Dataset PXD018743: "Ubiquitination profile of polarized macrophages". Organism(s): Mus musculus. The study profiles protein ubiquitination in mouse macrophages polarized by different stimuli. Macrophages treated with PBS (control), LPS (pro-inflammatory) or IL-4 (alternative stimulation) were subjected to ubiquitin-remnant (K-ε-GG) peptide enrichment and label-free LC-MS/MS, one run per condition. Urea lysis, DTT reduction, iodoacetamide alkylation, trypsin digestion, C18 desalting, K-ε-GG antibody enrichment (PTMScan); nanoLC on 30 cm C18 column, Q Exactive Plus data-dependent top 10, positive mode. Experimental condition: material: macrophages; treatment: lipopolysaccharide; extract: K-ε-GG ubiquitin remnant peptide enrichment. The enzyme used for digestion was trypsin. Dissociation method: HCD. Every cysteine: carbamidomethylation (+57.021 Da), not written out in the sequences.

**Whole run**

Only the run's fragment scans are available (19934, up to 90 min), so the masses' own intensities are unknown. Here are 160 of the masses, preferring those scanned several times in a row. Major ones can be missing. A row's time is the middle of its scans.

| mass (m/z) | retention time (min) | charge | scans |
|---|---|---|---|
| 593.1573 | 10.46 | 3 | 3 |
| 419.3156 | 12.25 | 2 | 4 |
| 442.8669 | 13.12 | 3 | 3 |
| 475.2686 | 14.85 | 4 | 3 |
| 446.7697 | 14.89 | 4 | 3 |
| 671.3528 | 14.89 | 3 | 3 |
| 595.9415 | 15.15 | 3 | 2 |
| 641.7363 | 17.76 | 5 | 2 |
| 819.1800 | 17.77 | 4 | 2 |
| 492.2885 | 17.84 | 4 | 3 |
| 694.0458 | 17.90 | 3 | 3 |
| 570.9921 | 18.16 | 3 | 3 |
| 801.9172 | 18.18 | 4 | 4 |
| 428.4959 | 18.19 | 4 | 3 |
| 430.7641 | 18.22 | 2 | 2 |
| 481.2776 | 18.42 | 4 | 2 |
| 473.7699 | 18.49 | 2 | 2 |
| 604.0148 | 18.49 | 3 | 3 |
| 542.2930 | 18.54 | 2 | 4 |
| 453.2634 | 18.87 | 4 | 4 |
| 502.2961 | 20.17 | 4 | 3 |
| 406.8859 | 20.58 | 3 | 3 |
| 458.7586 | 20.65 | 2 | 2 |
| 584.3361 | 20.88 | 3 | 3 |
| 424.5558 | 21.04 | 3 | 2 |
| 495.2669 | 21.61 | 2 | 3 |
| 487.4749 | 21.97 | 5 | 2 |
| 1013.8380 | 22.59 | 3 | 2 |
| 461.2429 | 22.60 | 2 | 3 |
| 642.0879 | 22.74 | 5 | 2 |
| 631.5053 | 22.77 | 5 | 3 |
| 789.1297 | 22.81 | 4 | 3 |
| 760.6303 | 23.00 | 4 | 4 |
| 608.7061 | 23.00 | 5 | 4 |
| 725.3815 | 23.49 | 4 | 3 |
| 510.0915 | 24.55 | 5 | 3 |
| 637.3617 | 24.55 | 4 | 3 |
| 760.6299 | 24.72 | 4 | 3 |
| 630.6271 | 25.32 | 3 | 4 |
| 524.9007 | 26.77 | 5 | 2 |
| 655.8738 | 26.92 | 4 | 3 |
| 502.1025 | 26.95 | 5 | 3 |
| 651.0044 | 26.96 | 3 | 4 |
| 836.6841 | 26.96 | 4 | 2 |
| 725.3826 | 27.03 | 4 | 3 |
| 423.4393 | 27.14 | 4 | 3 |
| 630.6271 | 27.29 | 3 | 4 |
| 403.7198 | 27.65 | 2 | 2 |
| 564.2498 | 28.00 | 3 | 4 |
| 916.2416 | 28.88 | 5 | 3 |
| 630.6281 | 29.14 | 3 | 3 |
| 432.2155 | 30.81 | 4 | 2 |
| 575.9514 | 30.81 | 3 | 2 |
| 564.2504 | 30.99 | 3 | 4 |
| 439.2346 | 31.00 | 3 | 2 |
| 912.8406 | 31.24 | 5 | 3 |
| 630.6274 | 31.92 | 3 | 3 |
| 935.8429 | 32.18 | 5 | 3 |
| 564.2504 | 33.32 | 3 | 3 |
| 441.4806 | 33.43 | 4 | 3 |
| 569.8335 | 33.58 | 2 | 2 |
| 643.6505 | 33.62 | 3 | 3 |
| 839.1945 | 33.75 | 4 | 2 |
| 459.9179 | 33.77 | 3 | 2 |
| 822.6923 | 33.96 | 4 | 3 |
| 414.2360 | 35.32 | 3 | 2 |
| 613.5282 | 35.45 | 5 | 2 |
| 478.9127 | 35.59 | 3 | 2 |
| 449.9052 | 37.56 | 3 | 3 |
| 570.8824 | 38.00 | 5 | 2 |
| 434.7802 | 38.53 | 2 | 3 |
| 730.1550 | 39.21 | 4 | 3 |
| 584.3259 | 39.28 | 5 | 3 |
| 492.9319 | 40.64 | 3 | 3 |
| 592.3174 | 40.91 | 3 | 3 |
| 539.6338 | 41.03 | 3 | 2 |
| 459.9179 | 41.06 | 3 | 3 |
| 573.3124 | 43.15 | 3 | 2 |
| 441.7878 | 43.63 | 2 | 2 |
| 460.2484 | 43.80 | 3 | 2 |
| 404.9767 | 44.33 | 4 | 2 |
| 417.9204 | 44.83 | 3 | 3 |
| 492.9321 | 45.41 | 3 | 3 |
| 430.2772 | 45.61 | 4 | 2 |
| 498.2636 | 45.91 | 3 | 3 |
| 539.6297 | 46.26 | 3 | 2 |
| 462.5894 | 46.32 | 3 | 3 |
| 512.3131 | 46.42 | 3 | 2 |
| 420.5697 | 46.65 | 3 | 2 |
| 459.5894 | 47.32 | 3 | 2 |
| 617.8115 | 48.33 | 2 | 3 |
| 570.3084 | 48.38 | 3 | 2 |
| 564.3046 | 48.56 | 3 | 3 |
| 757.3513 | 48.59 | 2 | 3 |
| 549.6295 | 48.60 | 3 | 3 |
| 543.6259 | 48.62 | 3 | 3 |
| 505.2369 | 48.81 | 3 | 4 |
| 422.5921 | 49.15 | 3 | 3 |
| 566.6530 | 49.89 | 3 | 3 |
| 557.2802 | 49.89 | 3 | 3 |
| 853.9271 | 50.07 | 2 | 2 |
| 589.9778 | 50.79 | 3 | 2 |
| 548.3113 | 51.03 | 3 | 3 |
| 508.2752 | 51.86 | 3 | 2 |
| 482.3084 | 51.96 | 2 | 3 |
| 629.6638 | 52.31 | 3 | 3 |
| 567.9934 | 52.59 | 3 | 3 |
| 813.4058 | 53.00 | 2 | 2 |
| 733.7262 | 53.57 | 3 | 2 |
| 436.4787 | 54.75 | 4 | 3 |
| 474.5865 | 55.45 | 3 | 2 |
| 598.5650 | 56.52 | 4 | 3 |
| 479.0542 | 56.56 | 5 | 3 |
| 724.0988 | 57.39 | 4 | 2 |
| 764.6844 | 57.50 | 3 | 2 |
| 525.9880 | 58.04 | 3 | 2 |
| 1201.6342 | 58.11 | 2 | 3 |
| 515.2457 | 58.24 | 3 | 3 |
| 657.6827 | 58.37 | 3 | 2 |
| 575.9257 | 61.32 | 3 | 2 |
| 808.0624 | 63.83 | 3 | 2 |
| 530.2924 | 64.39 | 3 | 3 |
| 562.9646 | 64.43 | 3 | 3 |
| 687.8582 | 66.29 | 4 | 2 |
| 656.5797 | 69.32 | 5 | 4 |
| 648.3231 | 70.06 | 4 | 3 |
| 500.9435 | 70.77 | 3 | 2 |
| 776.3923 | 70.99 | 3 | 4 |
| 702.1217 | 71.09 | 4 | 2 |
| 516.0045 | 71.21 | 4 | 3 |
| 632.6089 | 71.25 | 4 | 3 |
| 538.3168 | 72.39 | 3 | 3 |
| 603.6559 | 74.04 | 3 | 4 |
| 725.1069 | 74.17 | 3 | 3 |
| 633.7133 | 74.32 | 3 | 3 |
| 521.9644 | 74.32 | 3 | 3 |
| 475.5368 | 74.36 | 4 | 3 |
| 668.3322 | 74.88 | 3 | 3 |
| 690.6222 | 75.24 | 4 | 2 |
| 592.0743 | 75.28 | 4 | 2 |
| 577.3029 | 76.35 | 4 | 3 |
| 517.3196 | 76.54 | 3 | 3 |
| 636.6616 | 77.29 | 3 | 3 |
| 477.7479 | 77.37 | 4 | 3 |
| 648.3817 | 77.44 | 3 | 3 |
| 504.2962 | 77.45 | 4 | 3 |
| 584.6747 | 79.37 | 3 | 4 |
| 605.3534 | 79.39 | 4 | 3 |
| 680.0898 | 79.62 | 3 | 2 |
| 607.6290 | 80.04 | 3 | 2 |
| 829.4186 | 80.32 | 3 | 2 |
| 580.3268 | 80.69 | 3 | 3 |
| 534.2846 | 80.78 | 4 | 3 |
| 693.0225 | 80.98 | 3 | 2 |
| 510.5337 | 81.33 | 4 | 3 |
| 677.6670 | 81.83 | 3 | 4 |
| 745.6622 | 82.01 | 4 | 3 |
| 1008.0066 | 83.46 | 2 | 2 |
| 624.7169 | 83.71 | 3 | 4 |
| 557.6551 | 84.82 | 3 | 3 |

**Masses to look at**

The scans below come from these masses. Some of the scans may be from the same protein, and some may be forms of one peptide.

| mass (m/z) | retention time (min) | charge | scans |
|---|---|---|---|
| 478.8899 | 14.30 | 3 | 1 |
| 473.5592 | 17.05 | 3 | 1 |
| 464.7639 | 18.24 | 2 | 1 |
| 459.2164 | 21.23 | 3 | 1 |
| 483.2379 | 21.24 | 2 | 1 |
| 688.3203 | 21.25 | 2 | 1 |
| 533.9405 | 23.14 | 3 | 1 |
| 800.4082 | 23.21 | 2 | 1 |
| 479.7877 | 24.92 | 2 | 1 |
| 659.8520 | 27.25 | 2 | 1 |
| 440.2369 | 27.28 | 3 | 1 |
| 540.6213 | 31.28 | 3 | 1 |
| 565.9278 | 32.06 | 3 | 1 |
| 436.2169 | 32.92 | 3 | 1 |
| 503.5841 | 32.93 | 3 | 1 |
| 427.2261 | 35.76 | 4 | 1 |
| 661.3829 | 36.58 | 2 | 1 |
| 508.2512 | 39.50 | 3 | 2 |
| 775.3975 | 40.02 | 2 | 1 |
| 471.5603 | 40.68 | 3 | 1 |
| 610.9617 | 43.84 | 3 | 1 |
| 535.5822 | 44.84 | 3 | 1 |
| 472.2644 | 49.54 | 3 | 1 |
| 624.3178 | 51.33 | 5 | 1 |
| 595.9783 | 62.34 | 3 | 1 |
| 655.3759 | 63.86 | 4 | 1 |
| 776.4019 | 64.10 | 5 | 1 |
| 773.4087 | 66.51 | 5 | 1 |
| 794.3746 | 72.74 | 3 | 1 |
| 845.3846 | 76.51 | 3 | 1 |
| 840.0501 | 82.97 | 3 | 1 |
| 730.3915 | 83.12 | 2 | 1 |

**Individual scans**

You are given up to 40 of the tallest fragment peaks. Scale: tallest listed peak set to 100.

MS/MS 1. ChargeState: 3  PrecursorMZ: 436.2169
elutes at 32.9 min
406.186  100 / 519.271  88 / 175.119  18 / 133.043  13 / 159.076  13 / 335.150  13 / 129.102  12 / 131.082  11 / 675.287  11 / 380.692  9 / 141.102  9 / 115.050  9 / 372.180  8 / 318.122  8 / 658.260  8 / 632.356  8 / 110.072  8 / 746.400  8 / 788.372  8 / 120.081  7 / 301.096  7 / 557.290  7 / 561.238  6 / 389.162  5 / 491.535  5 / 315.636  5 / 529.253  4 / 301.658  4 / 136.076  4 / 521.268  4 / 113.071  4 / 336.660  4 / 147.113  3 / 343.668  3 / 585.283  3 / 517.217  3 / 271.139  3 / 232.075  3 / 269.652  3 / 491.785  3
Annotated peaks:
y(1) +R 175.119
y(2) +C 335.150
y(3) +A 406.186
y(4) +L 519.271
y(5) +I 632.356
y(6) +N 746.400
b(2) +AS 159.076
b(5) +CK[GG]N 675.287
b(6) +I 788.372
y(2)-17 318.122
y(3)-17 389.162
b(3)-18 301.096
b(5)-17 658.260
a(2) 131.082
internal AC 232.075
internal CK[GG]N 517.217
immonium C(cam) 133.043
Sequence: ASCK[GG]NILACR
Probability correct: 99%
Protein: Tumor necrosis factor alpha-induced protein 3 (Tnfaip3, Q60769)

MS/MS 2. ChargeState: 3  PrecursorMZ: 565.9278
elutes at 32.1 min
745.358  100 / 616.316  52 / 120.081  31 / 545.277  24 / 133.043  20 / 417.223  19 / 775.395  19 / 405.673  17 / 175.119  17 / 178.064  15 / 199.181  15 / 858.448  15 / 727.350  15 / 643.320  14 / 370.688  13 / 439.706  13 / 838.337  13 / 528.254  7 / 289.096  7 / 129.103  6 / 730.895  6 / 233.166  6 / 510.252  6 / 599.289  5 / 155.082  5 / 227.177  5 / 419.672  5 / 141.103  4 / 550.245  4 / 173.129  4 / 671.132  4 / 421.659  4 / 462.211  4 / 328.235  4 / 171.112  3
Annotated peaks:
y(1) +R 175.119
y(3) +NQ 417.223
y(4) +Q 545.277
y(5) +A 616.316
y(6) +E 745.358
y(7) +I 858.448
b(2) +CQ 289.096
b(5) +K[GG]CF 838.337
b(5)(2+) 419.672
y(4)-17 528.254
y(5)-17 599.289
y(6)-18 727.350
a(1) 133.043
internal K[GG]CF 550.245
immonium F 120.081
Sequence: CQK[GG]CFIEAQNQR
Probability correct: 99%
Protein: Tumor necrosis factor alpha-induced protein 3 (Tnfaip3, Q60769)

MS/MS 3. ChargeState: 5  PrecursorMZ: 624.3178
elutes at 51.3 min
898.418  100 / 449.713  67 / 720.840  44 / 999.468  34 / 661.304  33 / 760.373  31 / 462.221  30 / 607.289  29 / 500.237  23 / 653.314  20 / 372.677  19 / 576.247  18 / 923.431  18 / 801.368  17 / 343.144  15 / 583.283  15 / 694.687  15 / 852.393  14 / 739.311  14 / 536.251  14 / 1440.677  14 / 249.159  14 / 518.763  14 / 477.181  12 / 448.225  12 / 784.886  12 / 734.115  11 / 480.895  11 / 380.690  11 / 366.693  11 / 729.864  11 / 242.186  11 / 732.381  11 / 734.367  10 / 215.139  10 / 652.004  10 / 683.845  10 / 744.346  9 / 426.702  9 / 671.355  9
Annotated peaks:
y(4) 536.251
y(5) +A 607.289
y(6) +H 744.346
y(6)(2+) 372.677
y(7) +G 801.368
y(8) +P 898.418
y(8)(2+) 449.713
y(9) +T 999.468
y(9)(2+) 500.237
y(13) 1440.677
y(13)(2+) 720.840
y(13)(3+) 480.895
y(14)(2+) +K 784.886
y(19)(3+) 694.687
y(20)(3+) +L 732.381
b(6) 661.304
b(7) +V 760.373
b(7)(2+) 380.690
b(8) +Y 923.431
b(8)(2+) 462.221
b(9)(2+) +L 518.763
b(10)(2+) +E 583.283
b(12)-18(2+) 653.314
internal TL 215.139
internal LK 242.186
internal PNM 343.144
internal SDHH 477.181
Sequence: ALSDHHVYLEGTLLKPNMVTPGHACTQK
Probability correct: 90%
Protein: Fructose-bisphosphate aldolase A (Aldoa, P05064)

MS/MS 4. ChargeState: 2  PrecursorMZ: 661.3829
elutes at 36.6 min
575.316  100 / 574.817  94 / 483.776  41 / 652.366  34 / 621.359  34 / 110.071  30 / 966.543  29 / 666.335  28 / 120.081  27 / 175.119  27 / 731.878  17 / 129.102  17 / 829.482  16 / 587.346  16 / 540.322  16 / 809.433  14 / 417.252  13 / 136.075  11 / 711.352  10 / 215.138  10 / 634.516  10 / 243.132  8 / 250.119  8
Annotated peaks:
y(1) +R 175.119
y(5) 587.346
y(6) +K[GG] 829.482
y(7) +H 966.543
y(7)(2+) 483.776
y(8)(2+) +I 540.322
b(2) +EI 243.132
a(2) 215.138
parent-18(2+) 652.366
immonium H 110.071
Sequence: EIIHK[GG]ALIDR
Probability correct: 95%
Protein: Tumor necrosis factor alpha-induced protein 3 (Tnfaip3, Q60769)

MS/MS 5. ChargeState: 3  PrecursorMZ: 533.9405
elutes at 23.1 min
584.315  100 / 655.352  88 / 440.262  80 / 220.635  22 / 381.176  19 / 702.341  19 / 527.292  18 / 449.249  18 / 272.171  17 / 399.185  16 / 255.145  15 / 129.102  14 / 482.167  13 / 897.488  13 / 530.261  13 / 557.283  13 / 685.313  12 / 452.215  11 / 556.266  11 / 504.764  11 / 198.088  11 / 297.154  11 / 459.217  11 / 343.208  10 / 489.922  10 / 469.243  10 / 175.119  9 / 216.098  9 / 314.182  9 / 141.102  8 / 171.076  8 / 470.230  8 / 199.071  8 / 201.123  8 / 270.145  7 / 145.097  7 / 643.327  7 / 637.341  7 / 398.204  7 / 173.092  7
Annotated peaks:
y(1) +R 175.119
y(2) +P 272.171
y(3) +A 343.208
y(4) +P 440.262
y(4)(2+) 220.635
y(5) +S 527.292
y(6) +G 584.315
y(7) +A 655.352
y(8) +K[GG] 897.488
y(8)(2+) 449.249
y(10)(2+) +SE 557.283
y(12)(2+) +TA 643.327
b(2) +QS 216.098
y(2)-17 255.145
y(7)-18 637.341
y(9)-18(2+) 504.764
b(2)-18 198.088
b(2)-17 199.071
b(3)-18 297.154
b(4)-18 398.204
b(4)-17 399.185
b(5)-18 469.243
b(6)-18 556.266
b(7)-18 685.313
internal TA-28 145.097
internal TA 173.092
internal VT 201.123
internal K[GG]A 314.182
internal SEK[GG] 459.217
Sequence: QSVTASEK[GG]AGSPAPR
Probability correct: 99%
Protein: Tumor necrosis factor alpha-induced protein 3 (Tnfaip3, Q60769)

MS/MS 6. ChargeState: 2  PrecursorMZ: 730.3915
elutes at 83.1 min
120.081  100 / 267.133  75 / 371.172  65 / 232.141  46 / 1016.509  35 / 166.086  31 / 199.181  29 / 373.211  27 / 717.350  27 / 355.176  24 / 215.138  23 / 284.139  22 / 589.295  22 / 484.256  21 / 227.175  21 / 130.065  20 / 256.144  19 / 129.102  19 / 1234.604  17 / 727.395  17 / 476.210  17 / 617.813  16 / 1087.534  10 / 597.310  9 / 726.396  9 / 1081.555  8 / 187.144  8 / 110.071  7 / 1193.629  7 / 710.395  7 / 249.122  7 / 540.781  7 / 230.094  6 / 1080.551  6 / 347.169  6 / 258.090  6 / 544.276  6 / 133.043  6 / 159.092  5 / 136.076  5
Annotated peaks:
y(1) +F 166.086
y(2) +T 267.133
b(2) +CP 258.090
b(3) +L 371.172
b(4) +L 484.256
b(5) +K[GG] 726.396
b(8) +PWA 1080.551
b(8)(2+) 540.781
b(9) +L 1193.629
y(2)-18 249.122
a(1) 133.043
a(2) 230.094
internal LT-28 187.144
internal LL-28 199.181
internal LT 215.138
internal LL 227.175
internal PW-28 256.144
internal PW 284.139
internal PWA 355.176
internal K[GG]PWA 597.310
immonium F 120.081
immonium W 159.092
b(8)+i 1081.555
Sequence: CPLLK[GG]PWALTF
Probability correct: 99%
Protein: Fructose-bisphosphate aldolase A (Aldoa, P05064)

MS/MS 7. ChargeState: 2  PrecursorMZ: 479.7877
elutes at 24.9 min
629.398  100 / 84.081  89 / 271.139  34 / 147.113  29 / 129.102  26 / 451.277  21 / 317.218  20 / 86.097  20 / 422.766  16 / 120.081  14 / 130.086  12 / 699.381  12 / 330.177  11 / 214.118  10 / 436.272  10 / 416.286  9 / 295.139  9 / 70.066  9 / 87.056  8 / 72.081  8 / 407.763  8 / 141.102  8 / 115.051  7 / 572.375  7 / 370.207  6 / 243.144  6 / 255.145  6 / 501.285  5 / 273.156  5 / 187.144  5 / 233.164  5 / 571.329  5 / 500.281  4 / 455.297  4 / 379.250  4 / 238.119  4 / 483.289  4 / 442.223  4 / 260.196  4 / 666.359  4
Annotated peaks:
y(1) +K 147.113
y(2) +I 260.196
y(3) +G 317.218
y(4) +V 416.286
y(6) +GV 572.375
y(7) +G 629.398
y(8)(2+) +K[GG] 436.272
b(2) +SK[GG] 330.177
b(7) 699.381
y(1)-18 129.102
y(1)-17 130.086
internal GG-28 87.056
internal GG 115.051
internal GGV 214.118
immonium V 72.081
immonium K-17 84.081
immonium L/I 86.097
Sequence: SK[GG]GGVVGIK
Probability correct: 99%
Protein: Fructose-bisphosphate aldolase A (Aldoa, P05064)

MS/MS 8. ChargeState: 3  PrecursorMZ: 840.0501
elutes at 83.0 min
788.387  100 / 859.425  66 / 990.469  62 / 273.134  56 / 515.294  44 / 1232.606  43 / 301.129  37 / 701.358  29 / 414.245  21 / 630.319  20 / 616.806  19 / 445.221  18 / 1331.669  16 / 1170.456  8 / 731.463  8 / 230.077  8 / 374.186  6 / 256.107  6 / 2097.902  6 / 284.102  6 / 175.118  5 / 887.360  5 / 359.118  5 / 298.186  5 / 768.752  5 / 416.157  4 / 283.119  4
Annotated peaks:
y(1) +R 175.118
y(4) +PAA 414.245
y(5) +T 515.294
y(6) +D 630.319
y(7) +A 701.358
y(8) +S 788.387
y(9) +A 859.425
y(10) +M 990.469
y(11) +K[GG] 1232.606
y(11)(2+) 616.806
y(12) +V 1331.669
b(2) +NW 301.129
b(2)-18 283.119
b(2)-17 284.102
b(9)-17 1170.456
a(2) 273.134
internal ND 230.077
internal NDE 359.118
internal K[GG]M 374.186
internal WND 416.157
internal K[GG]MA 445.221
Sequence: NWNDEWDNLVK[GG]MASADTPAAR
Probability correct: 99%
Protein: Tumor necrosis factor alpha-induced protein 3 (Tnfaip3, Q60769)

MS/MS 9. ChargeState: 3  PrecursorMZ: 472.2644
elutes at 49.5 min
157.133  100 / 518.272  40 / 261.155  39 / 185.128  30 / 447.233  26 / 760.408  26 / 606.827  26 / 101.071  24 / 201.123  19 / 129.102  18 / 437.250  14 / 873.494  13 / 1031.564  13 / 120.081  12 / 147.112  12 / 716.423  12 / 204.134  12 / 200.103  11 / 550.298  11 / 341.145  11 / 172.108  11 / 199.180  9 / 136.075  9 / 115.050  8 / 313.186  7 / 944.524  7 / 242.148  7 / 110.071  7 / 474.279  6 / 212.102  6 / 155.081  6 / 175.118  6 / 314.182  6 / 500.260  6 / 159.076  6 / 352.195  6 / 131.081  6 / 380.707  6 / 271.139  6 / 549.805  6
Annotated peaks:
y(1) +K 147.112
y(2) +G 204.134
y(3) +G 261.155
y(3)(2+) 131.081
y(4) +W 447.233
y(5) +A 518.272
y(6) +K[GG] 760.408
y(6)(2+) 380.707
y(7) +L 873.494
y(7)(2+) 437.250
y(8) +A 944.524
y(9) +S 1031.564
b(2) +AL 185.128
b(3) +Q 313.186
y(1)-18 129.102
y(11)-18(2+) 606.827
a(2) 157.133
internal GG 115.050
internal AS 159.076
internal QA-28 172.108
internal QA 200.103
internal LQ 242.148
internal K[GG]A 314.182
internal K[GG]AW 500.260
immonium Q 101.071
Sequence: ALQASALK[GG]AWGGK
Probability correct: 99%
Protein: Fructose-bisphosphate aldolase A (Aldoa, P05064)

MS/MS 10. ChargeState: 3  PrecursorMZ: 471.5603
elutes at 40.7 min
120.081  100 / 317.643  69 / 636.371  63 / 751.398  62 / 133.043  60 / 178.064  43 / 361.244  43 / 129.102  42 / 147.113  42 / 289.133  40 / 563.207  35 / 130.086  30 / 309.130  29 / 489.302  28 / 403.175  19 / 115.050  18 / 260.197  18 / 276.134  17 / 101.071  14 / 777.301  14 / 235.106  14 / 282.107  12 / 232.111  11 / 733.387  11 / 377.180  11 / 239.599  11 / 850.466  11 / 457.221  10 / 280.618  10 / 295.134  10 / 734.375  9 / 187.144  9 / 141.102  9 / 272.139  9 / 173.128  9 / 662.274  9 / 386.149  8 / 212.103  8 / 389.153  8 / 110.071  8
Annotated peaks:
y(1) +K 147.113
y(2) +L 260.197
y(3) +T 361.244
y(4) +Q 489.302
y(5) +F 636.371
y(6) +D 751.398
y(7) +V 850.466
b(2) +CK[GG] 403.175
b(3) +C 563.207
b(3)(2+) 282.107
b(4) +V 662.274
b(5) +D 777.301
b(5)(2+) 389.153
y(1)-18 129.102
y(1)-17 130.086
y(6)-18 733.387
y(6)-17 734.375
b(2)-17 386.149
a(1) 133.043
internal FQ 276.134
internal FQT 377.180
immonium Q 101.071
immonium F 120.081
Sequence: CK[GG]CVDFQTLK
Probability correct: 99%
Protein: DNA replication licensing factor MCM5 (Mcm5, P49718)

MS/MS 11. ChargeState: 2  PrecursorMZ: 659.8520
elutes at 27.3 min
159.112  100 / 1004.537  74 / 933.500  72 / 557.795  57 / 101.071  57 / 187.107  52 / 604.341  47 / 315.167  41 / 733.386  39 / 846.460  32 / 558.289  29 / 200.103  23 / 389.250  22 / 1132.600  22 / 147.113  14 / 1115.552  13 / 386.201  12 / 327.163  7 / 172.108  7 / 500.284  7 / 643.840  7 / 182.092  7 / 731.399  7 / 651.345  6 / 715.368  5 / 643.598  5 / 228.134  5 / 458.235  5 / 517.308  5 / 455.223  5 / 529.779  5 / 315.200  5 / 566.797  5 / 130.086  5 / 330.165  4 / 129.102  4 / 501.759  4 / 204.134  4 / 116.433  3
Annotated peaks:
y(1) +K 147.113
y(2) +K[GG] 389.250
y(3) +Q 517.308
y(4) +S 604.341
y(5) +E 733.386
y(6) +L 846.460
y(7) +S 933.500
y(8) +A 1004.537
y(9) +Q 1132.600
y(9)(2+) 566.797
b(2) +SV 187.107
b(3) +Q 315.167
b(4) +A 386.201
b(7) +SLE 715.368
y(1)-18 129.102
y(1)-17 130.086
y(3)-17 500.284
y(9)-18(2+) 557.795
y(9)-17(2+) 558.289
b(5)-18 455.223
a(2) 159.112
parent-17(2+) 651.345
internal QA-28 172.108
internal QA 200.103
internal VQ 228.134
internal SLE 330.165
internal SQK[GG] 458.235
immonium Q 101.071
Sequence: SVQASLESQK[GG]K
Probability correct: 99%
Protein: Tumor necrosis factor alpha-induced protein 3 (Tnfaip3, Q60769)

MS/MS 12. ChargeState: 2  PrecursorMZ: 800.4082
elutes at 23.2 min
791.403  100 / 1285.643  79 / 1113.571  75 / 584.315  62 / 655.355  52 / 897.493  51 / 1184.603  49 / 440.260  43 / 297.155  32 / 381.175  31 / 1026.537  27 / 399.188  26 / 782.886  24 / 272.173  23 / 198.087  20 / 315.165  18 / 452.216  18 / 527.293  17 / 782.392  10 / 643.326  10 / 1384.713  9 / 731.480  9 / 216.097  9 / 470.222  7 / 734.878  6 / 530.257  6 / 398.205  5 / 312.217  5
The same neutral mass as scan 5, at another charge and at about the same time. The peaks in common include that scan's b(2), y(2), y(4), y(5), y(6), y(7), y(8) and y(12)(2+).
Annotated peaks:
y(2) +PR 272.173
y(4) +PA 440.260
y(5) +S 527.293
y(6) +G 584.315
y(7) +A 655.355
y(8) +K[GG] 897.493
y(9) +E 1026.537
y(10) +S 1113.571
y(11) +A 1184.603
y(12) +T 1285.643
y(12)(2+) 643.326
y(13) +V 1384.713
b(2) +QS 216.097
b(3) +V 315.165
b(2)-18 198.087
b(3)-18 297.155
b(4)-18 398.205
b(4)-17 399.188
b(5)-17 470.222
parent-18(2+) 791.403
internal ASEK[GG] 530.257
Sequence: QSVTASEK[GG]AGSPAPR
Probability correct: 99%
Protein: Tumor necrosis factor alpha-induced protein 3 (Tnfaip3, Q60769)

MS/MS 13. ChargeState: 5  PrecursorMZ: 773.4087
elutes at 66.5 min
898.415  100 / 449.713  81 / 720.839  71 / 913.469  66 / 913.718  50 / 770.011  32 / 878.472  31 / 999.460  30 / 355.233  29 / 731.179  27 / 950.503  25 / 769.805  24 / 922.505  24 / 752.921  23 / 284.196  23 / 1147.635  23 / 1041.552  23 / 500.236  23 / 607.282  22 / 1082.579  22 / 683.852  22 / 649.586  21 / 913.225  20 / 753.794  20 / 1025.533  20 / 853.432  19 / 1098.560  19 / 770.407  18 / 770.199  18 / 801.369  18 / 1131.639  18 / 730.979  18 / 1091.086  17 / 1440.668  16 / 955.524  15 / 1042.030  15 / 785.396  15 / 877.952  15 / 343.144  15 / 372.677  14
Annotated peaks:
y(5) 607.282
y(6)(2+) +H 372.677
y(7) +G 801.369
y(8) +P 898.415
y(8)(2+) 449.713
y(9) +T 999.460
y(9)(2+) 500.236
y(13) 1440.668
y(13)(2+) 720.839
b(3) +VLA 284.196
b(4) +A 355.233
b(11) 1131.639
b(14)(2+) +HHV 752.921
b(17)(2+) +YLE 955.524
b(20)(2+) +GTL 1091.086
b(21)(2+) +L 1147.635
b(24)(3+) +KPN 878.472
b(19)-18(2+) 1025.533
b(20)-17(2+) 1082.579
parent-17(5+) 769.805
internal PNM 343.144
parent-17(5+)+i 770.011
Sequence: VLAAVYKALSDHHVYLEGTLLKPNMVTPGHACTQK with an M+1 precursor
Probability correct: 90%
Protein: Fructose-bisphosphate aldolase A (Aldoa, P05064)

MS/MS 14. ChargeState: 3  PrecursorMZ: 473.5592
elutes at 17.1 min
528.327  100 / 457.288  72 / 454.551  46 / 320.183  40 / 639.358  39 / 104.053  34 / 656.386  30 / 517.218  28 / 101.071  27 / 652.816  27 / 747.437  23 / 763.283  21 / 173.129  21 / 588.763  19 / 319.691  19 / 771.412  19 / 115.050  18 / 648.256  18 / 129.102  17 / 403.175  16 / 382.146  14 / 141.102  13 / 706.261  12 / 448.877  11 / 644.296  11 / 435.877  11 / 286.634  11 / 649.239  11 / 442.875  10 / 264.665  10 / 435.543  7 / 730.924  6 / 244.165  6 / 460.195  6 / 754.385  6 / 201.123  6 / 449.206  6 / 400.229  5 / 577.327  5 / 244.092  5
Annotated peaks:
y(2) +PK 244.165
y(4) +GR 457.288
y(5) +A 528.327
y(5)(2+) 264.665
y(6) +Q 656.386
y(7) +D 771.412
y(10)(2+) +CNM 588.763
b(2) +K[GG]C 403.175
b(3) +N 517.218
b(4) +M 648.256
b(5) +D 763.283
b(5)(2+) 382.146
y(1)-18 129.102
y(6)-17 639.358
y(6)-17(2+) 320.183
y(7)-17 754.385
internal DQ 244.092
immonium Q 101.071
immonium M 104.053
Sequence: K[GG]CNMDQAGRPK
Probability correct: 99%
Protein: DNA replication licensing factor MCM5 (Mcm5, P49718)

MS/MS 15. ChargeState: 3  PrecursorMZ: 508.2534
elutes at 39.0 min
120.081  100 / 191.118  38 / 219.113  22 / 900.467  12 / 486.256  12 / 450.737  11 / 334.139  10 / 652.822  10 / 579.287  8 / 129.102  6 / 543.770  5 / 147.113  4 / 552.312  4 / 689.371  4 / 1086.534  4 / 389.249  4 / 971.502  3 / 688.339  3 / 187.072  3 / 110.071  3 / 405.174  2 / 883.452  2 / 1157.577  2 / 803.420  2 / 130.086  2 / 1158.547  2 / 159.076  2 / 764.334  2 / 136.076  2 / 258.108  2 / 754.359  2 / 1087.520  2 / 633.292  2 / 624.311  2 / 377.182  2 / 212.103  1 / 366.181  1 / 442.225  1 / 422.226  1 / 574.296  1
Annotated peaks:
y(1) +K 147.113
y(2) +K[GG] 389.249
y(3) +Y 552.312
y(4) +H 689.371
y(5) +N 803.420
y(6) +P 900.467
y(6)(2+) 450.737
y(7) +A 971.502
y(7)(2+) 486.256
y(8) +D 1086.534
y(8)(2+) 543.770
y(9) +A 1157.577
y(9)(2+) 579.287
y(10)(2+) +F 652.822
y(11)(2+) +A 688.339
b(2) +FA 219.113
b(3) +F 366.181
y(1)-18 129.102
y(1)-17 130.086
y(6)-17(2+) 442.225
a(2) 191.118
internal AD-28 159.076
internal AD 187.072
internal PN 212.103
internal ADA 258.108
internal FAD 334.139
internal AFAD 405.174
internal PNHYK[GG] 754.359
immonium H 110.071
immonium F 120.081
immonium Y 136.076
Sequence: FAFADAPNHYK[GG]K
Probability correct: 99%
Protein: TBC1 domain family member 22A (Tbc1d22a, Q8R5A6)

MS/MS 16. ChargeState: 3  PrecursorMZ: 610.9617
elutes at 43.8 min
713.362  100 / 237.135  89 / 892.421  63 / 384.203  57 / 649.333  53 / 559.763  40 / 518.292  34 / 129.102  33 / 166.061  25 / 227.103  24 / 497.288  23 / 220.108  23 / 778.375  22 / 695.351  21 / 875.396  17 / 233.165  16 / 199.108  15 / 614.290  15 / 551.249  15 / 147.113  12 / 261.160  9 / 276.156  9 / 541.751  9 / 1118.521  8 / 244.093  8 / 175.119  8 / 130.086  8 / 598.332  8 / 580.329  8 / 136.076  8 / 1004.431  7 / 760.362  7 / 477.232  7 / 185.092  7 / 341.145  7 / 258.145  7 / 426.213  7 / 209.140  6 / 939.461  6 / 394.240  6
Annotated peaks:
y(1) +K 147.113
y(2) +E 276.156
y(3) +K[GG] 518.292
y(4) +M 649.333
y(5) +E 778.375
y(6) +N 892.421
y(8) +PE 1118.521
y(8)(2+) 559.763
b(2) +VH 237.135
b(3) +F 384.203
b(4) +L 497.288
b(5) +T 598.332
b(6) +D 713.362
b(8) +PE 939.461
y(1)-18 129.102
y(1)-17 130.086
y(2)-18 258.145
y(5)-18 760.362
y(6)-17 875.396
y(7)-17 1004.431
y(8)-17(2+) 551.249
b(5)-18 580.329
b(6)-18 695.351
a(2) 209.140
internal PE-28 199.108
internal PE 227.103
internal FL-28 233.165
internal EN 244.093
internal FL 261.160
internal PEN 341.145
internal FLTD 477.232
Sequence: VHFLTDPENEMK[GG]EK
Probability correct: 99%
Protein: Tumor necrosis factor alpha-induced protein 3 (Tnfaip3, Q60769)

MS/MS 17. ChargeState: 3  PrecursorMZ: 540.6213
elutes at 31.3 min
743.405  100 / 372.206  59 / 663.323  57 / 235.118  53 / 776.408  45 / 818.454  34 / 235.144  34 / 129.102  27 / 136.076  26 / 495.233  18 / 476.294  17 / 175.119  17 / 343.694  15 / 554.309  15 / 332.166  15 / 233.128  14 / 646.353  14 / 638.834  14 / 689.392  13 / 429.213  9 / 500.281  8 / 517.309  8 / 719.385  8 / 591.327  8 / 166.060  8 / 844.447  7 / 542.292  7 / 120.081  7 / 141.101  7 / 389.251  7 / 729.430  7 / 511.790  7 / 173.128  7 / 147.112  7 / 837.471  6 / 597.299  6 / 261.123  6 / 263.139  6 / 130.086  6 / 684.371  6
Annotated peaks:
y(1) +K 147.112
y(2) +K[GG] 389.251
y(3) +Q 517.309
y(4) +E 646.353
y(5) +P 743.405
y(5)(2+) 372.206
y(6) +T 844.447
b(2) +PH 235.118
b(3) +P 332.166
b(4) +Y 495.233
b(6) +PA 663.323
b(7) +L 776.408
y(1)-18 129.102
y(1)-17 130.086
y(3)-17 500.281
y(9)-18(2+) 554.309
y(11)-18(2+) 684.371
internal PY-28 233.128
internal PY 261.123
internal PYPA 429.213
internal PYPAL 542.292
internal PEQK[GG] 597.299
immonium Y 136.076
Sequence: PHPYPALTPEQK[GG]K
Probability correct: 99%
Protein: Fructose-bisphosphate aldolase A (Aldoa, P05064)

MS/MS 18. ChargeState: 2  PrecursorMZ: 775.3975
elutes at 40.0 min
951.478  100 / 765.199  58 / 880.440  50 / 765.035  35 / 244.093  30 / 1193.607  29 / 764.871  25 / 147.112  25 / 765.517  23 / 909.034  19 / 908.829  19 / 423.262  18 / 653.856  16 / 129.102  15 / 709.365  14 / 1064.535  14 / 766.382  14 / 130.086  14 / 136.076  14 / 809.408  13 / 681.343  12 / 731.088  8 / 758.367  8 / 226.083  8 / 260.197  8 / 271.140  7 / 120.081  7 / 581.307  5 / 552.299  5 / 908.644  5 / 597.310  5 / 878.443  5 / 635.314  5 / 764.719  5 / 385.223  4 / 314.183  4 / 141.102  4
Annotated peaks:
y(1) +K 147.112
y(2) +I 260.197
y(3) +Y 423.262
y(4) +E 552.299
y(5) +E 681.343
y(6) +Q 809.408
y(7) +A 880.440
y(8) +A 951.478
y(9) +K[GG] 1193.607
y(9)(2+) 597.310
y(10)(2+) +L 653.856
b(2) +EN 244.093
y(1)-18 129.102
y(1)-17 130.086
b(2)-18 226.083
b(4)-18 581.307
parent-18(2+) 766.382
internal AAQ 271.140
internal K[GG]A 314.183
immonium Y 136.076
Sequence: ENLK[GG]AAQEEYIK
Probability correct: 99%
Protein: Fructose-bisphosphate aldolase A (Aldoa, P05064)

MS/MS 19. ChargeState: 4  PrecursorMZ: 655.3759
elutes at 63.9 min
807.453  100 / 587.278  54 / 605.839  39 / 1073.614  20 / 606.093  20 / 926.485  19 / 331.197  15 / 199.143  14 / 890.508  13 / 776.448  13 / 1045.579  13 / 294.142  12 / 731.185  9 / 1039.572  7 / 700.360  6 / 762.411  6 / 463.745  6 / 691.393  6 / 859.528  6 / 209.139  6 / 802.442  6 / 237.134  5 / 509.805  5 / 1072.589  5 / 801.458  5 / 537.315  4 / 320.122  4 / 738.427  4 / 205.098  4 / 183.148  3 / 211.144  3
Annotated peaks:
y(3) +PSK 331.197
y(7) 762.411
y(8) +K 890.508
y(9)(2+) +K 509.805
y(12)(2+) +YSI 691.393
y(14)(2+) +GI 776.448
y(22)(3+) 807.453
y(22)(4+) 605.839
b(2) +VV 199.143
y(22)(4+)+i 606.093
Sequence: VVPGNRVTIMGIYSIKKFGLNPSK
Probability correct: 90%
Protein: DNA replication licensing factor MCM5 (Mcm5, P49718)

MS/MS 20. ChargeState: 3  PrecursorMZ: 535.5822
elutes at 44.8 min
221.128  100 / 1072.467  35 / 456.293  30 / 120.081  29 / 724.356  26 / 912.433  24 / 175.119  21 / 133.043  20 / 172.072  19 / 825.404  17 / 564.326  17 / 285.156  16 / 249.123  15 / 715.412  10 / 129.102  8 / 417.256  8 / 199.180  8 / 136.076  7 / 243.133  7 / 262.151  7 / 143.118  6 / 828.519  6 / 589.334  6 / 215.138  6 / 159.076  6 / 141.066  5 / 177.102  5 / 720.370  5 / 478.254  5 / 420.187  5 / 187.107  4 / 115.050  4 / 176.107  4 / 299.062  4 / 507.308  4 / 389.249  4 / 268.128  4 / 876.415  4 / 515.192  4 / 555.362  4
Annotated peaks:
y(1) +R 175.119
y(2) +K[GG] 417.256
y(3) +F 564.326
y(4) +C 724.356
y(5) +T 825.404
y(6) +S 912.433
y(7) +C 1072.467
b(2) +TF 249.123
b(4) +NG 420.187
a(2) 221.128
internal NG 172.072
internal NGI 285.156
immonium F 120.081
immonium C(cam) 133.043
Sequence: TFNGICSTCFK[GG]R
Probability correct: 99%
Protein: Tumor necrosis factor alpha-induced protein 3 (Tnfaip3, Q60769)

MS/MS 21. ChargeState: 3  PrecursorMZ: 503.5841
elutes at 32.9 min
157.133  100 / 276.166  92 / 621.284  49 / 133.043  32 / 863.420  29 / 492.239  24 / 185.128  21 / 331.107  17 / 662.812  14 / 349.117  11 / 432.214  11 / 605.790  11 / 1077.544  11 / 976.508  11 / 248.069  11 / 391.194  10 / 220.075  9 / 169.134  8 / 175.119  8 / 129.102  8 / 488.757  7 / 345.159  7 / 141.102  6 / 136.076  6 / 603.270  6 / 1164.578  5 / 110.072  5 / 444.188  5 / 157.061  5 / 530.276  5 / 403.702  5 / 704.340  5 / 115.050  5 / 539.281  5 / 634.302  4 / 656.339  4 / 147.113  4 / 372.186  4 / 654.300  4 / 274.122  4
Annotated peaks:
y(1) +R 175.119
y(2) +T 276.166
y(3) +D 391.194
y(4) +T 492.239
y(5) +E 621.284
y(6) +K[GG] 863.420
y(6)(2+) 432.214
y(7) +L 976.508
y(7)(2+) 488.757
y(8) +T 1077.544
y(8)(2+) 539.281
y(9) +S 1164.578
y(10)(2+) +C 662.812
b(2) +AL 185.128
b(3) +C 345.159
y(5)-18 603.270
y(8)-18(2+) 530.276
y(10)-17(2+) 654.300
a(2) 157.133
internal CS-28 220.075
internal CS 248.069
internal LC 274.122
internal CST-18 331.107
internal CST 349.117
internal K[GG]E 372.186
immonium C(cam) 133.043
Sequence: ALCSTLK[GG]ETDTR
Probability correct: 99%
Protein: Tumor necrosis factor alpha-induced protein 3 (Tnfaip3, Q60769)

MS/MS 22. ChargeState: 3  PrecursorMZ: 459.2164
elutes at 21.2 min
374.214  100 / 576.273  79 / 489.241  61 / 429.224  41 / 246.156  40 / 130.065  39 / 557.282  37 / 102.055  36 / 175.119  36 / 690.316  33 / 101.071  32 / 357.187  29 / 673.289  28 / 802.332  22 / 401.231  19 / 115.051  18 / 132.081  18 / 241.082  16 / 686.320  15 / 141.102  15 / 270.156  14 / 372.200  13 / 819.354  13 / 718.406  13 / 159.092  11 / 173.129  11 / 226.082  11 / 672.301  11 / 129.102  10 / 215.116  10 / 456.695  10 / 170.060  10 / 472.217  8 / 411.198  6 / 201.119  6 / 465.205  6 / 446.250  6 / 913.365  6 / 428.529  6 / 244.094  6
Annotated peaks:
y(1) +R 175.119
y(2) +A 246.156
y(3) +Q 374.214
y(4) +D 489.241
y(5) +S 576.273
y(6) +N 690.316
y(7) +E 819.354
b(2) +K[GG]W 429.224
b(2)(2+) 215.116
b(3) +Q 557.282
b(4) +E 686.320
y(3)-17 357.187
y(4)-17 472.217
y(6)-18 672.301
y(6)-17 673.289
y(7)-17 802.332
y(8)-18(2+) 465.205
a(2) 401.231
internal EN-18 226.082
internal EN 244.094
immonium Q 101.071
immonium E 102.055
immonium W 159.092
Sequence: K[GG]WQENSDQAR
Probability correct: 99%
Protein: Tumor necrosis factor alpha-induced protein 3 (Tnfaip3, Q60769)

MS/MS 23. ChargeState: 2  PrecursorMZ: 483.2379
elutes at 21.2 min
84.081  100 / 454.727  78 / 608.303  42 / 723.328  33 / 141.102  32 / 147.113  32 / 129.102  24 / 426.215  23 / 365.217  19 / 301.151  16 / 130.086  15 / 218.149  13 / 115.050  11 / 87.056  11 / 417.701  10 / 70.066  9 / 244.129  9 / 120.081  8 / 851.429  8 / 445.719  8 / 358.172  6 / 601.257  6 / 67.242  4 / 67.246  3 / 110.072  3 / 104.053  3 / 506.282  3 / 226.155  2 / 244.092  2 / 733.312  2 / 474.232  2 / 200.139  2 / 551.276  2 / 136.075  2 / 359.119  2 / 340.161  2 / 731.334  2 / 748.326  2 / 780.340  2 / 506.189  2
Annotated peaks:
y(1) +K 147.113
y(2) +A 218.149
y(3) +F 365.217
y(5) +AD 551.276
y(6) +G 608.303
y(7) +D 723.328
b(2) +K[GG]D 358.172
b(5) +GAD 601.257
b(6) +F 748.326
y(1)-18 129.102
y(1)-17 130.086
y(2)-18 200.139
b(2)-18 340.161
parent-18(2+) 474.232
internal DGA 244.092
internal DGAD 359.119
immonium K-17 84.081
immonium F 120.081
Sequence: K[GG]DGADFAK
Probability correct: 99%
Protein: Fructose-bisphosphate aldolase A (Aldoa, P05064) (or a close relative)

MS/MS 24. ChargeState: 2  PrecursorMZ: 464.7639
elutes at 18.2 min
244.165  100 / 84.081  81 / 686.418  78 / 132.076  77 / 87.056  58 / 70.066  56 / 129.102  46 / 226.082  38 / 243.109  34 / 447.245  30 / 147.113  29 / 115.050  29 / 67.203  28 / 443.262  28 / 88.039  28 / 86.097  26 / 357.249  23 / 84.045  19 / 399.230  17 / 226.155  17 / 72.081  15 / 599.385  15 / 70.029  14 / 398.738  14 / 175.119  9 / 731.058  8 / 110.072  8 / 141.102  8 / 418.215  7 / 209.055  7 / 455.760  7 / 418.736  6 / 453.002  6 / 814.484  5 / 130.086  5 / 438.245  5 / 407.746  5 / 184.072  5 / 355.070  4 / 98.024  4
Annotated peaks:
y(1) +K 147.113
y(2) +P 244.165
y(3) +L 357.249
y(4) +K[GG] 599.385
y(5) +S 686.418
y(6) +Q 814.484
y(6)(2+) 407.746
b(2) +NQ 243.109
y(1)-18 129.102
y(1)-17 130.086
y(2)-18 226.155
y(6)-18(2+) 398.738
y(6)-17(2+) 399.230
b(2)-17 226.082
a(1) 87.056
parent-18(2+) 455.760
internal SK[GG]L 443.262
immonium P 70.066
immonium Q-17 84.045
immonium K-17 84.081
immonium L/I 86.097
Sequence: NQSK[GG]LPK
Probability correct: 99%
Protein: Tumor necrosis factor alpha-induced protein 3 (Tnfaip3, Q60769)

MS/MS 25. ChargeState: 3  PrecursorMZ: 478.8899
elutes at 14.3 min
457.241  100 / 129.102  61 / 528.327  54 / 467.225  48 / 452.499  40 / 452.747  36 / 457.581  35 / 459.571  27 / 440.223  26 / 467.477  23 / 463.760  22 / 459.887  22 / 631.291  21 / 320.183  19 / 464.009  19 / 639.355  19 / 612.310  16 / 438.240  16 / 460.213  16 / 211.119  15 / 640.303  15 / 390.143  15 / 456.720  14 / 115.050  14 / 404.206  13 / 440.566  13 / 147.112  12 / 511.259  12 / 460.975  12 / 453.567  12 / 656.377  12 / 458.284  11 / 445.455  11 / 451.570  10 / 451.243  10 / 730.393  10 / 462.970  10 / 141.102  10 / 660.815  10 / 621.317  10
Compared with scan 14, the neutral mass is about 15.99 Da heavier. The peaks in common include scan 14's y(5) and y(6). Moved by the same mass, divided by the ion's charge: scan 14's b(5)(2+) to 390.143.
Annotated peaks:
y(1) +K 147.112
y(5) 528.327
y(6) +Q 656.377
b(5)(2+) 390.143
y(1)-18 129.102
y(6)-17 639.355
y(6)-17(2+) 320.183
Sequence: K[GG]CNM[Oxidation]DQAGRPK
Probability correct: 90%
Protein: DNA replication licensing factor MCM5 (Mcm5, P49718)

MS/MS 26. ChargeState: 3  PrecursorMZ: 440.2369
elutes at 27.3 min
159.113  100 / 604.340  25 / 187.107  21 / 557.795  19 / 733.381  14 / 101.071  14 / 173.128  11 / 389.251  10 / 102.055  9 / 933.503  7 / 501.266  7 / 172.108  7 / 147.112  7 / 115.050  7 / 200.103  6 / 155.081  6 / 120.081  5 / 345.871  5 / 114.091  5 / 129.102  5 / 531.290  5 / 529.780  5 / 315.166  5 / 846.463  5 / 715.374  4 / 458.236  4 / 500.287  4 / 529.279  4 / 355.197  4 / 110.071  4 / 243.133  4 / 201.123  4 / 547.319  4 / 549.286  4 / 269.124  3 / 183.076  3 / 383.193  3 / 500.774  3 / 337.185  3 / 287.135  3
The same neutral mass as scan 11, in a different charge state and at about the same time. The peaks in common include that scan's b(2), b(3), y(1), y(2), y(4), y(5), y(6) and y(7).
Annotated peaks:
y(1) +K 147.112
y(2) +K[GG] 389.251
y(4) +SQ 604.340
y(5) +E 733.381
y(6) +L 846.463
y(7) +S 933.503
b(2) +SV 187.107
b(3) +Q 315.166
y(1)-18 129.102
y(3)-17 500.287
y(9)-18(2+) 557.795
a(2) 159.113
internal QA-28 172.108
internal SL-28 173.128
internal QA 200.103
internal SL 201.123
internal LE 243.133
internal QAS-18 269.124
internal QAS 287.135
internal SQK[GG] 458.236
immonium Q 101.071
immonium E 102.055
Sequence: SVQASLESQK[GG]K
Probability correct: 99%
Protein: Tumor necrosis factor alpha-induced protein 3 (Tnfaip3, Q60769)

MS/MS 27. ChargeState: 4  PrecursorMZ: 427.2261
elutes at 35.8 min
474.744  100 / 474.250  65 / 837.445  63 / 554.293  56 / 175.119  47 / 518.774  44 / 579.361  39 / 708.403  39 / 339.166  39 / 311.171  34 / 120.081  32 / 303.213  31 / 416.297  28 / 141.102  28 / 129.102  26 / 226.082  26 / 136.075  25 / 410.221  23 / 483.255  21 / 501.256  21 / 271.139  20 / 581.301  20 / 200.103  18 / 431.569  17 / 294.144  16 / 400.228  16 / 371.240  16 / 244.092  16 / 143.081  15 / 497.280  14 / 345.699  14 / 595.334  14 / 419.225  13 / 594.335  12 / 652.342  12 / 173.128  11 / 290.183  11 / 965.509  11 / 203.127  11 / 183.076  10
Compared with scan 18, this peptide measures about 156.09 Da heavier. Recurring here: that scan's b(2). Shifted by that mass: that scan's y(1) to 303.213 (y(2) here), y(2) to 416.297 (y(3) here), y(3) to 579.361 (y(4) here), y(4) to 708.403 (y(5) here), y(5) to 837.445 (y(6) here).
Annotated peaks:
y(1) +R 175.119
y(2) +K 303.213
y(3) +I 416.297
y(4) +Y 579.361
y(4)(2+) 290.183
y(5) +E 708.403
y(6) +E 837.445
y(6)(2+) 419.225
y(7) +Q 965.509
y(7)(2+) 483.255
y(8)(2+) +A 518.774
y(9)(2+) +A 554.293
b(2) +EN 244.092
y(5)-18(2+) 345.699
y(6)-18(2+) 410.221
y(7)-18(2+) 474.250
y(7)-17(2+) 474.744
b(2)-18 226.082
b(3)-18 339.166
b(4)-18 581.301
b(5)-18 652.342
internal AA 143.081
internal AQ 200.103
internal AAQ 271.139
immonium Y 136.075
Sequence: ENLK[GG]AAQEEYIKR
Probability correct: 99%
Protein: Fructose-bisphosphate aldolase A (Aldoa, P05064)

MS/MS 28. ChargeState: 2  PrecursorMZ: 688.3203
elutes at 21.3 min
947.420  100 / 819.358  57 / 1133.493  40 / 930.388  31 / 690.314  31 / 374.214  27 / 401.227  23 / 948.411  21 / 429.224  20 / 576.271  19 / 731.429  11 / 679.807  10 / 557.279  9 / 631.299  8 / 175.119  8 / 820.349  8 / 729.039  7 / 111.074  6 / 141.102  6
Same neutral mass as scan 22, in a different charge state and at about the same time. The peaks in common include scan 22's b(2), b(3), y(1), y(3), y(5), y(6) and y(7).
Annotated peaks:
y(1) +R 175.119
y(3) +QA 374.214
y(5) +SD 576.271
y(6) +N 690.314
y(7) +E 819.358
y(8) +Q 947.420
y(9) +W 1133.493
b(2) +K[GG]W 429.224
b(3) +Q 557.279
y(8)-17 930.388
a(2) 401.227
parent-17(2+) 679.807
Sequence: K[GG]WQENSDQAR
Probability correct: 99%
Protein: Tumor necrosis factor alpha-induced protein 3 (Tnfaip3, Q60769)

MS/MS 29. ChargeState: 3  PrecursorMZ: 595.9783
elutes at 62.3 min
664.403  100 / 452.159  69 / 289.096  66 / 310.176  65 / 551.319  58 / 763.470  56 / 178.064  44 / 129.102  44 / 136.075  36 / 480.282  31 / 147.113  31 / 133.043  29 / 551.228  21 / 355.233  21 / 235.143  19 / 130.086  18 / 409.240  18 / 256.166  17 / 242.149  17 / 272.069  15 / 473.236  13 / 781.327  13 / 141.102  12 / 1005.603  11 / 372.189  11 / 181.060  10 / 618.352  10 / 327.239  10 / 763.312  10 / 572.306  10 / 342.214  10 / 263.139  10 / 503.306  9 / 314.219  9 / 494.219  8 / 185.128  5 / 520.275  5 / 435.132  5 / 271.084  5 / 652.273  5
Annotated peaks:
y(1) +K 147.113
y(2) +Y 310.176
y(3) +V 409.240
y(4) +A 480.282
y(5) +A 551.319
y(6) +L 664.403
y(7) +V 763.470
y(8) +K[GG] 1005.603
y(8)(2+) 503.306
y(10)(2+) +TE 618.352
b(2) +CQ 289.096
b(3) +Y 452.159
b(4) +V 551.228
b(5) +T 652.273
y(1)-18 129.102
y(1)-17 130.086
b(2)-18 271.084
b(2)-17 272.069
b(3)-17 435.132
b(6)-18 763.312
a(1) 133.043
internal LA 185.128
internal YV-28 235.143
internal AAV 242.149
internal LAA 256.166
internal YV 263.139
internal K[GG]V-28 314.219
internal K[GG]V 342.214
internal VLAA 355.233
internal EK[GG] 372.189
internal TEK[GG] 473.236
internal VTEK[GG] 572.306
immonium Y 136.075
Sequence: CQYVTEK[GG]VLAAVYK
Probability correct: 99%
Protein: Fructose-bisphosphate aldolase A (Aldoa, P05064) (or a close relative)

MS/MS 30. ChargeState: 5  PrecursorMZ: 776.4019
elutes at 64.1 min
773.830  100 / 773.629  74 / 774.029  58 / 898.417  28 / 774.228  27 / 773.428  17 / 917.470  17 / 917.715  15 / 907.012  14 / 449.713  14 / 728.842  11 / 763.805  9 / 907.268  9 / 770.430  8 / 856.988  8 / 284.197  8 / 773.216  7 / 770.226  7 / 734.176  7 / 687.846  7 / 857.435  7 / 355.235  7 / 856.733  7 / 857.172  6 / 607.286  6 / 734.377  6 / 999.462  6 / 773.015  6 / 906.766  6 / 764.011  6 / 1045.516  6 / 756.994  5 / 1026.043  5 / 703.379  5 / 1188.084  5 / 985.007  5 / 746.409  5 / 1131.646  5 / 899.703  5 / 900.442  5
Relative to scan 3, the neutral mass is about 760.42 Da heavier. Shared peaks include scan 3's y(5), y(8), y(8)(2+) and y(9).
Annotated peaks:
y(5) 607.286
y(8) +PGH 898.417
y(8)(2+) 449.713
y(9) +T 999.462
y(13)(2+) 728.842
y(18)(2+) 985.007
b(3) +VLA 284.197
b(4) +A 355.235
b(11) 1131.646
b(13)(2+) +HH 703.379
b(19)-17(2+) 1026.043
parent-17(5+) 773.015
parent-17(5+)+i 773.216
Sequence: VLAAVYKALSDHHVYLEGTLLKPNM[Oxidation]VTPGHACTQK
Probability correct: 90%
Protein: Fructose-bisphosphate aldolase A (Aldoa, P05064)

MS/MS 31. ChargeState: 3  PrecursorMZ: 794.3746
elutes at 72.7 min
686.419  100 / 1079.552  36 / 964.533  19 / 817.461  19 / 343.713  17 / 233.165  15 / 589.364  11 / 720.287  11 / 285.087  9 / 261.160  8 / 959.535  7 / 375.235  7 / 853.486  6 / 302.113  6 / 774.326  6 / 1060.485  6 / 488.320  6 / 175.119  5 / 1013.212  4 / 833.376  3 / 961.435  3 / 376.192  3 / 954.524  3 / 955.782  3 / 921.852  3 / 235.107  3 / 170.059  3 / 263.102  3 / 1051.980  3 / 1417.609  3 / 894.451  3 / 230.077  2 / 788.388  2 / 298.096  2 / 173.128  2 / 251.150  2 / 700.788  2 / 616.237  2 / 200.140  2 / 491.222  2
Annotated peaks:
y(1) +R 175.119
y(3) +LS 375.235
y(4) +I 488.320
y(5) +T 589.364
y(6) +P 686.419
y(6)(2+) 343.713
y(7) +M 817.461
y(8) +F 964.533
y(9) +D 1079.552
b(2) +WD 302.113
b(17)(2+) 1060.485
b(11)-17(2+) 700.788
b(17)-17(2+) 1051.980
internal DN 230.077
internal DF-28 235.107
internal DF 263.102
Sequence: WDETK[GG]GEDNIDFMPTILSR
Probability correct: 99%
Protein: DNA replication licensing factor MCM5 (Mcm5, P49718)

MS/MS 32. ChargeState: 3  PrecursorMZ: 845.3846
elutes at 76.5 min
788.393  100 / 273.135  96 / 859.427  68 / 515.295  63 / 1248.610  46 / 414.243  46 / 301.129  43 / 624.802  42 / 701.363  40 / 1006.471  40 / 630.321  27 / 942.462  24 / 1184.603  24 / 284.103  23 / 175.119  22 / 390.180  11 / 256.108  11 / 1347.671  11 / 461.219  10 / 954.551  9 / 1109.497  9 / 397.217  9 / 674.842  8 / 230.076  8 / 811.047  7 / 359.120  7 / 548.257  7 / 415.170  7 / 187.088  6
Compared with scan 8, this peptide measures about 16.00 Da heavier. Shared peaks include scan 8's b(2), y(1), y(4), y(5), y(6), y(7), y(8) and y(9). Shifted by that mass, divided by the ion's charge: scan 8's y(10) to 1006.471, y(11) to 1248.610, y(11)(2+) to 624.802, y(12) to 1347.671.
Annotated peaks:
y(1) +R 175.119
y(4) +PAA 414.243
y(5) +T 515.295
y(6) +D 630.321
y(7) +A 701.363
y(8) +S 788.393
y(9) +A 859.427
y(10) +M[Oxidation] 1006.471
y(11) +K[GG] 1248.610
y(11)(2+) 624.802
y(12) +V 1347.671
b(2) +NW 301.129
b(3) +N 415.170
b(18)(2+) 1109.497
y(4)-17 397.217
y(10)-64 942.462
y(11)-64 1184.603
b(2)-17 284.103
a(2) 273.135
internal ND 230.076
internal NDE 359.120
internal K[GG]M[Oxidation] 390.180
internal K[GG]M[Oxidation]A 461.219
Sequence: NWNDEWDNLVK[GG]M[Oxidation]ASADTPAAR
Probability correct: 99%
Protein: Tumor necrosis factor alpha-induced protein 3 (Tnfaip3, Q60769)

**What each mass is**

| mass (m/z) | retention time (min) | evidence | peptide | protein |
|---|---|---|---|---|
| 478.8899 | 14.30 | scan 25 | K[GG]CNM[Oxidation]DQAGRPK | Mcm5 |
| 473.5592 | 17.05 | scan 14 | K[GG]CNMDQAGRPK | Mcm5 |
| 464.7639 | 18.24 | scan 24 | NQSK[GG]LPK | Tnfaip3 |
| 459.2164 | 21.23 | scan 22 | K[GG]WQENSDQAR | Tnfaip3 |
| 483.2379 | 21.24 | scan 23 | K[GG]DGADFAK | Aldoa (or a close relative) |
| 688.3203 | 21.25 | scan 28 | K[GG]WQENSDQAR | Tnfaip3 |
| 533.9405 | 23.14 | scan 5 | QSVTASEK[GG]AGSPAPR | Tnfaip3 |
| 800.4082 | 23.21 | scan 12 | QSVTASEK[GG]AGSPAPR | Tnfaip3 |
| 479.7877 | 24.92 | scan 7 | SK[GG]GGVVGIK | Aldoa |
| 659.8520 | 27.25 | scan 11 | SVQASLESQK[GG]K | Tnfaip3 |
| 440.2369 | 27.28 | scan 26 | SVQASLESQK[GG]K | Tnfaip3 |
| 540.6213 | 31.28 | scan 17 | PHPYPALTPEQK[GG]K | Aldoa |
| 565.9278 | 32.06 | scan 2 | CQK[GG]CFIEAQNQR | Tnfaip3 |
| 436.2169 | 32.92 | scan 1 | ASCK[GG]NILACR | Tnfaip3 |
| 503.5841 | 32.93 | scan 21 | ALCSTLK[GG]ETDTR | Tnfaip3 |
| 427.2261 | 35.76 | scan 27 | ENLK[GG]AAQEEYIKR | Aldoa |
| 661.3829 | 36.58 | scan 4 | EIIHK[GG]ALIDR | Tnfaip3 |
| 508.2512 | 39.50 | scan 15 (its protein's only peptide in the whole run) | FAFADAPNHYK[GG]K | Tbc1d22a (rests on one peptide) |
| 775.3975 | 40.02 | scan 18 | ENLK[GG]AAQEEYIK | Aldoa |
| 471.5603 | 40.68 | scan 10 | CK[GG]CVDFQTLK | Mcm5 |
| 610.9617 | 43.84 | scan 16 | VHFLTDPENEMK[GG]EK | Tnfaip3 |
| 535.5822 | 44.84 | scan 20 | TFNGICSTCFK[GG]R | Tnfaip3 |
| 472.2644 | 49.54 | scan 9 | ALQASALK[GG]AWGGK | Aldoa |
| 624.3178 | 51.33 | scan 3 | ALSDHHVYLEGTLLKPNMVTPGHACTQK | Aldoa |
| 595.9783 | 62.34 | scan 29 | CQYVTEK[GG]VLAAVYK | Aldoa (or a close relative) |
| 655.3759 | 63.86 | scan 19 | VVPGNRVTIMGIYSIKKFGLNPSK | Mcm5 |
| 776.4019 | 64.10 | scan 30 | VLAAVYKALSDHHVYLEGTLLKPNM[Oxidation]VTPGHACTQK | Aldoa |
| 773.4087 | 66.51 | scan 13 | VLAAVYKALSDHHVYLEGTLLKPNMVTPGHACTQK with an M+1 precursor | Aldoa |
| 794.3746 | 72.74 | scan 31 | WDETK[GG]GEDNIDFMPTILSR | Mcm5 |
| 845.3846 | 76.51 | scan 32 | NWNDEWDNLVK[GG]M[Oxidation]ASADTPAAR | Tnfaip3 |
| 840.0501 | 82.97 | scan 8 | NWNDEWDNLVK[GG]MASADTPAAR | Tnfaip3 |
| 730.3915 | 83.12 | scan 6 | CPLLK[GG]PWALTF | Aldoa |

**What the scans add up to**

- Scans 1, 2, 4, 5, 8, 11, 12, 16, 20, 21, 22, 24, 26, 28 and 32: 11 peptides of Tumor necrosis factor alpha-induced protein 3 (Tnfaip3, Q60769). These scans cover residues 62-82, 125-136, 163-183, 288-301, 355-364, 414-420, 516-527, 621-635, 659-670 and 704-713 of its 775 residues.
- Scans 3, 6, 7, 9, 13, 17, 18, 23, 27, 29 and 30: 10 peptides of Fructose-bisphosphate aldolase A (Aldoa, P05064). These scans cover residues 2-14, 100-108, 140-147, 202-243, 290-300, 305-317 and 319-331 of its 364 residues. 2 of the peptides could also come from a close relative.
- Scans 10, 14, 19, 25 and 31: 4 peptides of DNA replication licensing factor MCM5 (Mcm5, P49718). These scans cover residues 196-206, 219-228, 257-280 and 495-513 of its 734 residues.